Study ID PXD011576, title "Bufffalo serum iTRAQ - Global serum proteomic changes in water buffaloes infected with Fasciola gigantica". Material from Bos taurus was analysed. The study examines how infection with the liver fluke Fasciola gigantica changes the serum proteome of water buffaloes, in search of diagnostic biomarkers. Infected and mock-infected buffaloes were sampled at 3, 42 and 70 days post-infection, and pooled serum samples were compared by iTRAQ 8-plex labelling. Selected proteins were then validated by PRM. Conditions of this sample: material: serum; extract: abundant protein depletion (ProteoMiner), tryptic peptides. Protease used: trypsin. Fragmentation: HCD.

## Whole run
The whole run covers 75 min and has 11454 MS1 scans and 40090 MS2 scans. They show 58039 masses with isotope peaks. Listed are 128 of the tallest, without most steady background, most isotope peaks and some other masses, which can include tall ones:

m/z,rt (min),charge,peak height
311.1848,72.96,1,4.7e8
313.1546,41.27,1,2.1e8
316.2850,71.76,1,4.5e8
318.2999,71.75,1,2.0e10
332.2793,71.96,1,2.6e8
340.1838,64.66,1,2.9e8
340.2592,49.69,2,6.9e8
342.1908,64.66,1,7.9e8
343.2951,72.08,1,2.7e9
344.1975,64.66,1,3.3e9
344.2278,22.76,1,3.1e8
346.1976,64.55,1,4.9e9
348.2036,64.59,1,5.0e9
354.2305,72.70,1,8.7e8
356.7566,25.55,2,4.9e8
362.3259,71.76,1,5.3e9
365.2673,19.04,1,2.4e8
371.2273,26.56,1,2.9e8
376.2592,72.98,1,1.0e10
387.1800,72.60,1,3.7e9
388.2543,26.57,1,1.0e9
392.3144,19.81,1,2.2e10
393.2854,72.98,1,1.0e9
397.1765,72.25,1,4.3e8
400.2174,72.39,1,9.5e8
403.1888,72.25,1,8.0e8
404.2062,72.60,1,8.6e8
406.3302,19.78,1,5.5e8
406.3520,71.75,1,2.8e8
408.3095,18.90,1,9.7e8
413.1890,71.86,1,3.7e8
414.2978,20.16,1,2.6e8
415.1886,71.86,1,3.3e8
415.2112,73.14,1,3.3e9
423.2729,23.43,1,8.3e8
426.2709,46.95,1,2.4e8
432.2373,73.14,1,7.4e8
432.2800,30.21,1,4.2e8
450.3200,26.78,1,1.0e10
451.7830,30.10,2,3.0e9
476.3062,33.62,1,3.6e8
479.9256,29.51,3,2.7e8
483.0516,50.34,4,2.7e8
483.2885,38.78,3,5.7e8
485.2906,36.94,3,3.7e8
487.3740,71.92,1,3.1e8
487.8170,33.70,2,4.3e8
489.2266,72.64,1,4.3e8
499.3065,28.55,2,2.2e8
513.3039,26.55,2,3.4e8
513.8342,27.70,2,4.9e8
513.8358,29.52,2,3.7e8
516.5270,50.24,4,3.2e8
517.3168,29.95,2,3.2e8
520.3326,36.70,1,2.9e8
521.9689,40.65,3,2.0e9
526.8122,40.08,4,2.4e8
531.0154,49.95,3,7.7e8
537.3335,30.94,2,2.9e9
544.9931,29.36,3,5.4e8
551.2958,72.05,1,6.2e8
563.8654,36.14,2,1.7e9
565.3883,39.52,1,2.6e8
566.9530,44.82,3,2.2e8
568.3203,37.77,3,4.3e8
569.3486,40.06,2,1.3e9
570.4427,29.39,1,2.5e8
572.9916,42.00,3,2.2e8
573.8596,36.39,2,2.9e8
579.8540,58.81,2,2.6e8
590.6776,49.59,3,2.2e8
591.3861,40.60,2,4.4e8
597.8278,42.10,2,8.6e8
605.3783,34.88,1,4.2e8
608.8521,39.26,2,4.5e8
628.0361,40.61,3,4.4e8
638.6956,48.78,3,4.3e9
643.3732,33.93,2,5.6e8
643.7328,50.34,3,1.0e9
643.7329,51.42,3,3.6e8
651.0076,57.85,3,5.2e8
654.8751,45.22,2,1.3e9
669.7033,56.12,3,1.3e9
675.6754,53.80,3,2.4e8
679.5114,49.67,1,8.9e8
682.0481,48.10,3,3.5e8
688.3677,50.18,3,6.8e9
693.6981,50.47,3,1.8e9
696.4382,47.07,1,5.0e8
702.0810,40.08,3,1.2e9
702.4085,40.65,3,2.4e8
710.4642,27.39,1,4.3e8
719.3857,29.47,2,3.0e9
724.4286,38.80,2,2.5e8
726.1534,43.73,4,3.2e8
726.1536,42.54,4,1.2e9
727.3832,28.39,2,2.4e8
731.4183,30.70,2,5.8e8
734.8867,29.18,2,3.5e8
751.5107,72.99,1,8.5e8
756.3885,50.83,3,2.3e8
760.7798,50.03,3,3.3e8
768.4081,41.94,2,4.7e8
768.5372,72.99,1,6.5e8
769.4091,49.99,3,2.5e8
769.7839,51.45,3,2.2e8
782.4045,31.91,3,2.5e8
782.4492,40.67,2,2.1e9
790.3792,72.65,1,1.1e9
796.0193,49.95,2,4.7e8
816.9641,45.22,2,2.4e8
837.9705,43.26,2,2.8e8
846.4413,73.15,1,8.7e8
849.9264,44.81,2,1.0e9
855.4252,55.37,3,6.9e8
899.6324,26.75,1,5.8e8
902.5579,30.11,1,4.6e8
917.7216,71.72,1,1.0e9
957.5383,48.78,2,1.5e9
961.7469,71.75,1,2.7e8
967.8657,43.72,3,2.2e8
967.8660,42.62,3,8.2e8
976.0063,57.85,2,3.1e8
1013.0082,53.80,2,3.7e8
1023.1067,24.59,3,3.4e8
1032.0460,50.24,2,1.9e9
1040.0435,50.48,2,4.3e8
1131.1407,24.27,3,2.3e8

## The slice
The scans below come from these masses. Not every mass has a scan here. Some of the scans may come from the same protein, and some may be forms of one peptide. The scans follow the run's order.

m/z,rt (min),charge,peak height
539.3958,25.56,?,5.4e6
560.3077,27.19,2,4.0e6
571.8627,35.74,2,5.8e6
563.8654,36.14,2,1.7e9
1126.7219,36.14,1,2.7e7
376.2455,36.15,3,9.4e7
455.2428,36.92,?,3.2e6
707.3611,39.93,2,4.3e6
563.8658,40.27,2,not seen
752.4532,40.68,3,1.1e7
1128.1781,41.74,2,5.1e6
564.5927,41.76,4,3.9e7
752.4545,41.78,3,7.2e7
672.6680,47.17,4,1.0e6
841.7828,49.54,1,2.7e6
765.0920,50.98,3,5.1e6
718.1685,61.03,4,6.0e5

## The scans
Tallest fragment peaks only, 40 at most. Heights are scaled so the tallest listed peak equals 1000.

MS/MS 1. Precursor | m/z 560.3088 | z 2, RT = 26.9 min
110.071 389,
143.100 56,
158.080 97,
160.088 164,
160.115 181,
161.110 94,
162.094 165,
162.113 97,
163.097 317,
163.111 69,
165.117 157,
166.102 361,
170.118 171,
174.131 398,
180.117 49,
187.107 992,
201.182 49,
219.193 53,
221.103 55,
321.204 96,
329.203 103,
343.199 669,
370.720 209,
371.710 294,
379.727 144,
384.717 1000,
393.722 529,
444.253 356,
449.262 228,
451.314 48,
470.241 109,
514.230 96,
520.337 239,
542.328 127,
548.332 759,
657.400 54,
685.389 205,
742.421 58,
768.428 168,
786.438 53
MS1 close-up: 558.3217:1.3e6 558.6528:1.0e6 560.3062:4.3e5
Peptide call: (itraq8)-SGVHTFPA
How sure: very likely, 95%
From: Ig-like domain-containing protein (A0A3Q1M3L6, Bos taurus)
Peak identities:
H immonium: 110.071
y2: 187.107
b4(2+): 343.199
b5-18(2+): 384.717
b5(2+): 393.722
b2: 449.262
a3: 520.337
b3: 548.332
a4: 657.400
b4: 685.389
b5-18: 768.428
b5: 786.438

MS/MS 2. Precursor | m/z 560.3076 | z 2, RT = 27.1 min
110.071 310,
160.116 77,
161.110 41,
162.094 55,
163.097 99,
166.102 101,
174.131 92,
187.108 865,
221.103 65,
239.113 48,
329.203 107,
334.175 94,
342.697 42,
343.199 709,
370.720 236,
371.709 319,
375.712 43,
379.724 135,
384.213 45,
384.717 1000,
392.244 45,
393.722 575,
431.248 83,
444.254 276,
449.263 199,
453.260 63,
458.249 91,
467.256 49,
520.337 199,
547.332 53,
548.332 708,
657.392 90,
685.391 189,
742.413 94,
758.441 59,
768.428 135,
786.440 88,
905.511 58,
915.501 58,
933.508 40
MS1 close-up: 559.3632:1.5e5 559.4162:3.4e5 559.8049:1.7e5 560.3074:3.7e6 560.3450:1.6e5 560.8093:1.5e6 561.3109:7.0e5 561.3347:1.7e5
The same precursor as scan 1 and at about the same time. The peaks in common include that scan's b2, b3, b4, b4(2+), b5, b5(2+) and y2.
Peptide call: (itraq8)-SGVHTFPA
How sure: near certain, 98%
From: Ig-like domain-containing protein (A0A3Q1M3L6, Bos taurus)
Peak identities:
H immonium: 110.071
y2: 187.108
internal-HT-18: 221.103
internal-HT: 239.113
y3: 334.175
b4(2+): 343.199
b5-18(2+): 384.717
b1: 392.244
b5(2+): 393.722
b2: 449.263
b6-18(2+): 458.249
b6(2+): 467.256
a3: 520.337
b3: 548.332
a4: 657.392
b4: 685.391
a5: 758.441
b5-18: 768.428
b5: 786.440
a6: 905.511
b6-18: 915.501
b6: 933.508

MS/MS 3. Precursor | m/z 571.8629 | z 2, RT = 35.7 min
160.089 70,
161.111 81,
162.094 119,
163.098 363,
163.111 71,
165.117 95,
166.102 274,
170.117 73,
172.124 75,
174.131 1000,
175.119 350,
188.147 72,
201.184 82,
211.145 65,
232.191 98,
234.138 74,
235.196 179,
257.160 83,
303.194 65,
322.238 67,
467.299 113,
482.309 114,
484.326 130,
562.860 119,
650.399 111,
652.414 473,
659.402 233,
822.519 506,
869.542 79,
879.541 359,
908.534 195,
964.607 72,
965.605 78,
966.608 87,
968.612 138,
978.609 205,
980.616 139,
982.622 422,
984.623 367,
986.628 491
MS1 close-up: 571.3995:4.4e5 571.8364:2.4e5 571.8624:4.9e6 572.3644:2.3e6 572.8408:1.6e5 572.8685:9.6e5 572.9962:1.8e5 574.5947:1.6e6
Peptide call: (itraq8)-GLP(ox)APIVR
How sure: long shot, 25%
From: Ig-like domain-containing protein (A0A3Q1M3L6, Bos taurus), if the peptide is right
Peak identities:
y1: 175.119
y2-17: 257.160
y4-17: 467.299
y4: 484.326
prec-18(2+): 562.860
b4: 659.402
b6: 869.542
b7: 968.612

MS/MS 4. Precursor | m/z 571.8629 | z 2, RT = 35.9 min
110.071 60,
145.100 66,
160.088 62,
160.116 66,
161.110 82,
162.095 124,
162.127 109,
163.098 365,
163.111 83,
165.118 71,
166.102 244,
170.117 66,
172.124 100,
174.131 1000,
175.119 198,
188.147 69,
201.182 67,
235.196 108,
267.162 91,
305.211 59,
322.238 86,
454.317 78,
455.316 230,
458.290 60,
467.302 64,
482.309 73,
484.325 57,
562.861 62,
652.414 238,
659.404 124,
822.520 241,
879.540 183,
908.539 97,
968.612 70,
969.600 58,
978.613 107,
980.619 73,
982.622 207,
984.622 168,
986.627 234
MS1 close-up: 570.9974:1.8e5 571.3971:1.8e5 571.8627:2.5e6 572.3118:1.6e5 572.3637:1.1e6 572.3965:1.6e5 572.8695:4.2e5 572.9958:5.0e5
Peptide call: none found

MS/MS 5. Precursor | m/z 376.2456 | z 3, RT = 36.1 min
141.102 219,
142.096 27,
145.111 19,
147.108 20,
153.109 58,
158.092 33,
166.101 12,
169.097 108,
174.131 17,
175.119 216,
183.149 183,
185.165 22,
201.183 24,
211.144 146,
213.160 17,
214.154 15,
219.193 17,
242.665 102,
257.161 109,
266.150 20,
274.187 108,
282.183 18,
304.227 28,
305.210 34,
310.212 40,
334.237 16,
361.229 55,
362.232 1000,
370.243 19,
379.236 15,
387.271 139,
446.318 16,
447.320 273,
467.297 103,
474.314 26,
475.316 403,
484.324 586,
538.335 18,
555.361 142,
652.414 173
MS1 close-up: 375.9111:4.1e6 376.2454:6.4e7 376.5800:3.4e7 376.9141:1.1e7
Peptide call: (itraq8)-GLPAPIVR
How sure: near certain, 99%
From: Ig-like domain-containing protein (A0A3Q1M3L6, Bos taurus)
Peak identities:
internal-PA-28: 141.102
y1-17: 158.092
internal-PA: 169.097
y1: 175.119
internal-LP-28: 183.149
internal-IV-28: 185.165
internal-LP: 211.144
internal-IV: 213.160
y4(2+): 242.665
y2-17: 257.161
internal-PAP: 266.150
y2: 274.187
internal-LPA: 282.183
tag ion: 305.210
internal-PIV: 310.212
a1: 334.237
b1: 362.232
prec-18(3+): 370.243
internal-LPAP: 379.236
y3: 387.271
a2: 447.320
y4-17: 467.297
b2: 475.316
y4: 484.324
y5-17: 538.335
y5: 555.361
y6: 652.414

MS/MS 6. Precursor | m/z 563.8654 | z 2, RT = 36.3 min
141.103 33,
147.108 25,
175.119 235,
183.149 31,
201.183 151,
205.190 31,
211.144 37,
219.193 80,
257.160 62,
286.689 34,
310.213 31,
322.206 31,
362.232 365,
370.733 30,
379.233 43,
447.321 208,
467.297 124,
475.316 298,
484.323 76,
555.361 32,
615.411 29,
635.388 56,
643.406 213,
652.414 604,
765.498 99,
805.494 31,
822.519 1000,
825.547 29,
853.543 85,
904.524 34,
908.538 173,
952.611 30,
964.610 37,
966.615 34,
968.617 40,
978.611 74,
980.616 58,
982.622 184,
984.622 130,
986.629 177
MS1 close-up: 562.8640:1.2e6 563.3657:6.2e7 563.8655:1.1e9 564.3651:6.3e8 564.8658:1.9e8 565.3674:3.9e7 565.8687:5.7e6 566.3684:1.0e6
The same neutral mass as scan 5, at another charge and at about the same time. The peaks in common include scan 5's b1, b2, y1, y4, y5 and y6.
Peptide call: (itraq8)-GLPAPIVR
How sure: near certain, 99%
From: Ig-like domain-containing protein (A0A3Q1M3L6, Bos taurus)
Peak identities:
y1: 175.119
internal-LP-28: 183.149
internal-LP: 211.144
y2-17: 257.160
internal-PIV: 310.213
b1: 362.232
internal-LPAP: 379.233
a2: 447.321
y4-17: 467.297
b2: 475.316
y4: 484.323
y5: 555.361
a4: 615.411
y6-17: 635.388
b4: 643.406
y6: 652.414
y7: 765.498
a6: 825.547
b6: 853.543
b7: 952.611

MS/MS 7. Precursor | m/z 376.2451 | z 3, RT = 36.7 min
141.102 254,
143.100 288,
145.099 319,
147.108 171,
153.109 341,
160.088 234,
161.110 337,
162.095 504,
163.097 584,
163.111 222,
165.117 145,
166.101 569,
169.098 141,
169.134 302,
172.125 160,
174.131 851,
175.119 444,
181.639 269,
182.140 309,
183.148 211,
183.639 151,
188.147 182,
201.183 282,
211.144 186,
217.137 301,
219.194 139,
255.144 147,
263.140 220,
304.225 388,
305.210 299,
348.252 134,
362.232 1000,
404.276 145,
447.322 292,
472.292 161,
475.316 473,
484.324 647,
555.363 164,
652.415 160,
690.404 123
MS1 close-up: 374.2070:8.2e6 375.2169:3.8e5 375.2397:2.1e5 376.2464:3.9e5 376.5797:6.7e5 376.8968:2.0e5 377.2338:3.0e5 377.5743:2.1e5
Same precursor as scan 5. Shared peaks include scan 5's b1, b2, y1, y4, y5 and y6.
Peptide call: (itraq8)-GLPAPIVR
How sure: near certain, 98%
From: Ig-like domain-containing protein (A0A3Q1M3L6, Bos taurus)
Peak identities:
y1: 175.119
tag ion: 305.210
b1: 362.232
a2: 447.322
b2: 475.316
y4: 484.324
y5: 555.363
y6: 652.415

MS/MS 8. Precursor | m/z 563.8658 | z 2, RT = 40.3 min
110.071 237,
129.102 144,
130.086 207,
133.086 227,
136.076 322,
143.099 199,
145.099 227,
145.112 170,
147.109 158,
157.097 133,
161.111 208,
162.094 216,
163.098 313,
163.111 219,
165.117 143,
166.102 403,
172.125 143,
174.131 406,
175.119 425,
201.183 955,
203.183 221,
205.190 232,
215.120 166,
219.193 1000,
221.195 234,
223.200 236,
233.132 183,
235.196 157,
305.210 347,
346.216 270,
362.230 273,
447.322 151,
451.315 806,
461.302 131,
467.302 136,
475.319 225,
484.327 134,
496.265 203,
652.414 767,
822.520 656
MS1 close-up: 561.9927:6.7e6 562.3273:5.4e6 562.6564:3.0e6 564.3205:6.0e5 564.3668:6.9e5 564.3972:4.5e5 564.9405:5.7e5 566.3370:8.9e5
The same precursor as scan 6, but 4 min later. Recurring here: scan 6's b2, y1, y4 and y6.
Peptide call: (itraq8)-GLPAPIVR
How sure: near certain, 98%
From: Ig-like domain-containing protein (A0A3Q1M3L6, Bos taurus)
Peak identities:
y1: 175.119
a2: 447.322
y4-17: 467.302
b2: 475.319
y4: 484.327
y6: 652.414

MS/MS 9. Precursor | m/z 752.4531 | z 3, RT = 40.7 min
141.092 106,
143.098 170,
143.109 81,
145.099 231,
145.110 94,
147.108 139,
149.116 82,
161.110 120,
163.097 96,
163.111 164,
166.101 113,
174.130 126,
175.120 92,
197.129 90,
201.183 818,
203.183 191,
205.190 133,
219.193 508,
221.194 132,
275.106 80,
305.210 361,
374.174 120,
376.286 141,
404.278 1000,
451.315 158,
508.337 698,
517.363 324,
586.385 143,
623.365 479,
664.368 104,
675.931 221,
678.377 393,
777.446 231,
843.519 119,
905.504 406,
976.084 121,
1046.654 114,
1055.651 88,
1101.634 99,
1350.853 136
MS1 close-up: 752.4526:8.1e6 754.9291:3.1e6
Peptide call: [+304.2054]-VIC[+58.0055]VQPVVK[+304.2054]DGK[+304.2054]
How sure: very likely, 90%
From: C4b-binding protein alpha chain (C4BPA, Q28065, Bos taurus)
Peak identities:
internal-PV: 197.129
internal-IC[+58.0055]: 275.106
tag ion: 305.210
internal-IC[+58.0055]V: 374.174
a1: 376.286
b1: 404.278
y1: 451.315
y2: 508.337
b2: 517.363
y3: 623.365
y7(2+): 675.931
b3: 678.377
b4: 777.446
internal-PVVK[+304.2054]D: 843.519
b5: 905.504
b7: 1101.634
y7: 1350.853

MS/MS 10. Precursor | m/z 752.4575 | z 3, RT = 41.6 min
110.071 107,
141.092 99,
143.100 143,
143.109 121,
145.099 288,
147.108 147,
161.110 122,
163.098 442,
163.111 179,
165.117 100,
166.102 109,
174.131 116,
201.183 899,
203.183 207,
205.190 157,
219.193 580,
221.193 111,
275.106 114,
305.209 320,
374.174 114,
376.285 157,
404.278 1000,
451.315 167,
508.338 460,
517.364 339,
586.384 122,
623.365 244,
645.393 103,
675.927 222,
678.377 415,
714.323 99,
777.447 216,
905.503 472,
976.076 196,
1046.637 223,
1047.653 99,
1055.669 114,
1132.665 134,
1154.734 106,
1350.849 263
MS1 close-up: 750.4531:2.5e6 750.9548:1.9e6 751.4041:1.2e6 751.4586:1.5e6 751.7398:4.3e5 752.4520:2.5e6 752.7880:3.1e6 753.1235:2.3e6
The same precursor as scan 9. The peaks in common include that scan's b3, b4, b5, y1, y2, y3, y7 and y7(2+).
Peptide call: [+304.2054]-VIC[+58.0055]VQPVVK[+304.2054]DGK[+304.2054]
How sure: very likely, 90%
From: C4b-binding protein alpha chain (C4BPA, Q28065, Bos taurus)
Peak identities:
internal-IC[+58.0055]: 275.106
tag ion: 305.209
internal-IC[+58.0055]V: 374.174
a1: 376.285
b1: 404.278
y1: 451.315
y2: 508.338
b2: 517.364
y3: 623.365
y7(2+): 675.927
b3: 678.377
b4: 777.447
b5: 905.503
y4: 1055.669
y5: 1154.734
y7: 1350.849

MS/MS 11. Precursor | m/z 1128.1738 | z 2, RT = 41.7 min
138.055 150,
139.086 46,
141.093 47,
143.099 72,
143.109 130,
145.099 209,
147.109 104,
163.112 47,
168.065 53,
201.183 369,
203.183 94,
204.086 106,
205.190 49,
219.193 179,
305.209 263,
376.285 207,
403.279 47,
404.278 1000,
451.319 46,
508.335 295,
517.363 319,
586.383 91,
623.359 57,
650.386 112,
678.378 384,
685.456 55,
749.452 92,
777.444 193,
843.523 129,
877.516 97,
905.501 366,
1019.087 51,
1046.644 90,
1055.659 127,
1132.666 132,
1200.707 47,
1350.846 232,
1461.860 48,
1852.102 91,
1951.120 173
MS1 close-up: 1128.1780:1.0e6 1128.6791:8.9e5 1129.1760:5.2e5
The same neutral mass as scan 9, at another charge. Recurring here: scan 9's b2, b3, b4, b5, y1, y2, y3 and y7.
Peptide call: [+304.2054]-VIC[+58.0055]VQPVVK[+304.2054]DGK[+304.2054]
How sure: very likely, 90%
From: C4b-binding protein alpha chain (C4BPA, Q28065, Bos taurus)
Peak identities:
tag ion: 305.209
a1: 376.285
b1: 404.278
y1: 451.319
y2: 508.335
b2: 517.363
y3: 623.359
a3: 650.386
b3: 678.378
a4: 749.452
b4: 777.444
internal-PVVK[+304.2054]D: 843.523
b5: 905.501
y4: 1055.659
b8: 1200.707
y7: 1350.846
y8-17: 1461.860
y11: 1852.102

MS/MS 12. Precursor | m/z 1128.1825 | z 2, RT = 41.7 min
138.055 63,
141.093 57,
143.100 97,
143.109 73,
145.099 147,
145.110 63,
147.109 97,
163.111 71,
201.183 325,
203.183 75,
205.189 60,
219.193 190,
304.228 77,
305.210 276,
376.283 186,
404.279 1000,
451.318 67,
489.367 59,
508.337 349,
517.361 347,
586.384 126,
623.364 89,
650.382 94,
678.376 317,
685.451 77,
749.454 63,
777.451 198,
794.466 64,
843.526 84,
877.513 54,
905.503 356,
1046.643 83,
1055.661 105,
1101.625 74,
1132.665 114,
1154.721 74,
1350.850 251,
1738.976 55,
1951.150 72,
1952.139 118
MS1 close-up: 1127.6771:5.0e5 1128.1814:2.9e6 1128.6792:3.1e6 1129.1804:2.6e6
The same neutral mass as scan 10, in a different charge state and at about the same time. Recurring here: scan 10's b4, b5, y1, y2, y3, y4, y5 and y7.
Peptide call: [+304.2054]-VIC[+58.0055]VQPVVK[+304.2054]DGK[+304.2054]
How sure: very likely, 90%
From: C4b-binding protein alpha chain (C4BPA, Q28065, Bos taurus)
Peak identities:
tag ion: 305.210
a1: 376.283
b1: 404.279
y1: 451.318
a2: 489.367
y2: 508.337
b2: 517.361
y3: 623.364
a3: 650.382
b3: 678.376
a4: 749.454
b4: 777.451
a5: 877.513
b5: 905.503
y4: 1055.661
b7: 1101.625
y5: 1154.721
y7: 1350.850
y10: 1738.976

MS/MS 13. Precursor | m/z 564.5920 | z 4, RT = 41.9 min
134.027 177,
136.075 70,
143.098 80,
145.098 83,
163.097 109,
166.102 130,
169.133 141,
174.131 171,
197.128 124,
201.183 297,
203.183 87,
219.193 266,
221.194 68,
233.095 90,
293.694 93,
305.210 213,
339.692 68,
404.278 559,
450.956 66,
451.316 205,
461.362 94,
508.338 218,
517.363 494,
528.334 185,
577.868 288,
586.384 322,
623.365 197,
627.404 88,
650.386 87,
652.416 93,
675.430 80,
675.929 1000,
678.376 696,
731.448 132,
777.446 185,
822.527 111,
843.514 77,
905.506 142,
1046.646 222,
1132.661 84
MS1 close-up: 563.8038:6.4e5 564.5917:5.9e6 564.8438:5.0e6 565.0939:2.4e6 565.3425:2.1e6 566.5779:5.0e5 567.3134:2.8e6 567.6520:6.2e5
The same neutral mass as scan 9, in a different charge state. Recurring here: scan 9's b2, b3, b4, b5, y1, y2, y3 and y7(2+).
Peptide call: [+304.2054]-VIC[+58.0055]VQPVVK[+304.2054]DGK[+304.2054]
How sure: very likely, 90%
From: C4b-binding protein alpha chain (C4BPA, Q28065, Bos taurus)
Peak identities:
internal-PV-28: 169.133
internal-PV: 197.128
tag ion: 305.210
b1: 404.278
y7(3+): 450.956
y1: 451.316
y2: 508.338
b2: 517.363
y4(2+): 528.334
y5(2+): 577.868
y3: 623.365
y6(2+): 627.404
a3: 650.386
y7(2+): 675.929
b3: 678.376
y8-17(2+): 731.448
b4: 777.446
b5: 905.506

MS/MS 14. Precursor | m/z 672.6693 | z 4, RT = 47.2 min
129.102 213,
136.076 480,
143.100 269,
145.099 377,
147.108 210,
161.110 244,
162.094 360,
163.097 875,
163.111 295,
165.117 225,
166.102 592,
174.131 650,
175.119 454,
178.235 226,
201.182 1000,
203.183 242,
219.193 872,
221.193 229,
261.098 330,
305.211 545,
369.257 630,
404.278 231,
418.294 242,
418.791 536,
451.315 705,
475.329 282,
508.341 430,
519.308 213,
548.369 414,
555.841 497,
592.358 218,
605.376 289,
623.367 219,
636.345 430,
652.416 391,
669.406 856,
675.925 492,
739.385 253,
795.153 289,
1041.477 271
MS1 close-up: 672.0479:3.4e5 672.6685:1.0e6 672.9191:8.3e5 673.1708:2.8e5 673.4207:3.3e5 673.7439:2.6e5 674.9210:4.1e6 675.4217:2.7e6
Against scan 10, this peptide measures about 432.30 Da heavier. Recurring here: scan 10's y1, y2, y3 and y7(2+).
Peptide call: [+304.2054]-K[+304.2054]VIC[+58.0055]VQPVVK[+304.2054]DGK[+304.2054]
How sure: very likely, 90%
From: C4b-binding protein alpha chain (C4BPA, Q28065, Bos taurus)
Peak identities:
tag ion: 305.211
b1(2+): 369.257
b2(2+): 418.791
y1: 451.315
b3(2+): 475.329
y2: 508.341
b4(2+): 555.841
b5(2+): 605.376
y3: 623.367
b6(2+): 669.406
y7(2+): 675.925

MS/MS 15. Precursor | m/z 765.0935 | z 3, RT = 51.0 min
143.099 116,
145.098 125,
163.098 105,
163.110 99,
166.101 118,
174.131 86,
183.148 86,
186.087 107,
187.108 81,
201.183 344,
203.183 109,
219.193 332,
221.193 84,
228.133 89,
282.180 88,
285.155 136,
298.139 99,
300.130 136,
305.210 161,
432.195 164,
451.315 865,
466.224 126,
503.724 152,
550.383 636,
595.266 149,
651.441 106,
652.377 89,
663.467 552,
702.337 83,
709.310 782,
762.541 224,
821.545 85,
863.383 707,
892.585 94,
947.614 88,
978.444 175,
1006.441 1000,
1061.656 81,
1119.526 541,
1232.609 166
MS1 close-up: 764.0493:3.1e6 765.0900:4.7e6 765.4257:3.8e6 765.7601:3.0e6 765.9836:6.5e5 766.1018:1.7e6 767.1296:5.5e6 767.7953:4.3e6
Peptide call: [+304.2054]-C[+58.0055]ENPGE[+14.0157]LLNGQVIVK[+304.2054]
How sure: toss-up, 40%
From: C4b-binding protein alpha chain (C4BPA, Q28065, Bos taurus), if the peptide is right
Peak identities:
internal-GQ: 186.087
internal-LN: 228.133
internal-LNG: 285.155
internal-PGE[+14.0157]: 298.139
internal-NGQ: 300.130
tag ion: 305.210
y1: 451.315
b1: 466.224
y2: 550.383
b2: 595.266
y3: 663.467
b3: 709.310
y4: 762.541
b5: 863.383
y6: 947.614
a6: 978.444
b6: 1006.441
y7: 1061.656
b7: 1119.526
b8: 1232.609

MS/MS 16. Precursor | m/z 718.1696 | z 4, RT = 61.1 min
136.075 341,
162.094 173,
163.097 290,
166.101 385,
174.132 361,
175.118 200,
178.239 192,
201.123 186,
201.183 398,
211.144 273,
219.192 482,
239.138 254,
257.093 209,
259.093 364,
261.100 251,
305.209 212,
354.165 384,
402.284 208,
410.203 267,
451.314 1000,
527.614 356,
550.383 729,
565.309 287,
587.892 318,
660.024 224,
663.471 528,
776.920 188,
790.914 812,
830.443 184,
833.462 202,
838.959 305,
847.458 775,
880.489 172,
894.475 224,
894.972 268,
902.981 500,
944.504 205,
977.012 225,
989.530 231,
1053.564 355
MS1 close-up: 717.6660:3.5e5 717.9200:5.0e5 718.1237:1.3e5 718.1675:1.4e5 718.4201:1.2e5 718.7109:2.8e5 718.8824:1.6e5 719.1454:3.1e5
Peptide call: [+304.2054]-K[+304.2054]RC[+58.0055]ENPGELLNGQVIVK[+304.2054] at M+2
How sure: very likely, 85%
From: C4b-binding protein alpha chain (C4BPA, Q28065, Bos taurus)
Peak identities:
tag ion: 305.209
y1: 451.314
b8(3+): 527.614
y2: 550.383
b9(3+): 565.309
b12(3+): 660.024
y3: 663.471
b8(2+): 790.914
b9-17(2+): 838.959
b9(2+): 847.458
b12(2+): 989.530
b13(2+): 1053.564

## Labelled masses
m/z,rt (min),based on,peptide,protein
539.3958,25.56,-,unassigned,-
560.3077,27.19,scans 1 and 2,(itraq8)-SGVHTFPA,Ig-like domain-containing protein (A0A3Q1M3L6)
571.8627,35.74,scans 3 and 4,(itraq8)-GLP(ox)APIVR (only a guess),"Ig-like domain-containing protein (A0A3Q1M3L6), if the peptide is right"
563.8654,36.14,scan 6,(itraq8)-GLPAPIVR,Ig-like domain-containing protein (A0A3Q1M3L6)
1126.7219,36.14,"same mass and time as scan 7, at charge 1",(itraq8)-GLPAPIVR,Ig-like domain-containing protein (A0A3Q1M3L6)
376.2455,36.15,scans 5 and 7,(itraq8)-GLPAPIVR,Ig-like domain-containing protein (A0A3Q1M3L6)
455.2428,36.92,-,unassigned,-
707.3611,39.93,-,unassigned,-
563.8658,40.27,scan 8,(itraq8)-GLPAPIVR,Ig-like domain-containing protein (A0A3Q1M3L6)
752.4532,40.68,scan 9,[+304.2054]-VIC[+58.0055]VQPVVK[+304.2054]DGK[+304.2054],C4BPA
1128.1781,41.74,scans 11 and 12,[+304.2054]-VIC[+58.0055]VQPVVK[+304.2054]DGK[+304.2054],C4BPA
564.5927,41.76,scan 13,[+304.2054]-VIC[+58.0055]VQPVVK[+304.2054]DGK[+304.2054],C4BPA
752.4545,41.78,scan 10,[+304.2054]-VIC[+58.0055]VQPVVK[+304.2054]DGK[+304.2054],C4BPA
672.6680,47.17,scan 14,[+304.2054]-K[+304.2054]VIC[+58.0055]VQPVVK[+304.2054]DGK[+304.2054],C4BPA
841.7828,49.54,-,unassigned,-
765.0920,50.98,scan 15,[+304.2054]-C[+58.0055]ENPGE[+14.0157]LLNGQVIVK[+304.2054] (only a guess),"C4BPA, if the peptide is right"
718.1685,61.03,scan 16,[+304.2054]-K[+304.2054]RC[+58.0055]ENPGELLNGQVIVK[+304.2054] at M+2,C4BPA

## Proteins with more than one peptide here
- Scans 1, 2, 5, 6, 7 and 8: 2 peptides of Ig-like domain-containing protein (A0A3Q1M3L6, Bos taurus). These scans cover residues 74-81 and 233-240 of its 425 residues. Scan 3 may belong here too.
- Scans 9, 10, 11, 12, 13, 14 and 16: 3 peptides of C4b-binding protein alpha chain (C4BPA, Q28065, Bos taurus). These scans cover residues 110-126 and 236-248 of its 610 residues. Scan 15 may belong here too.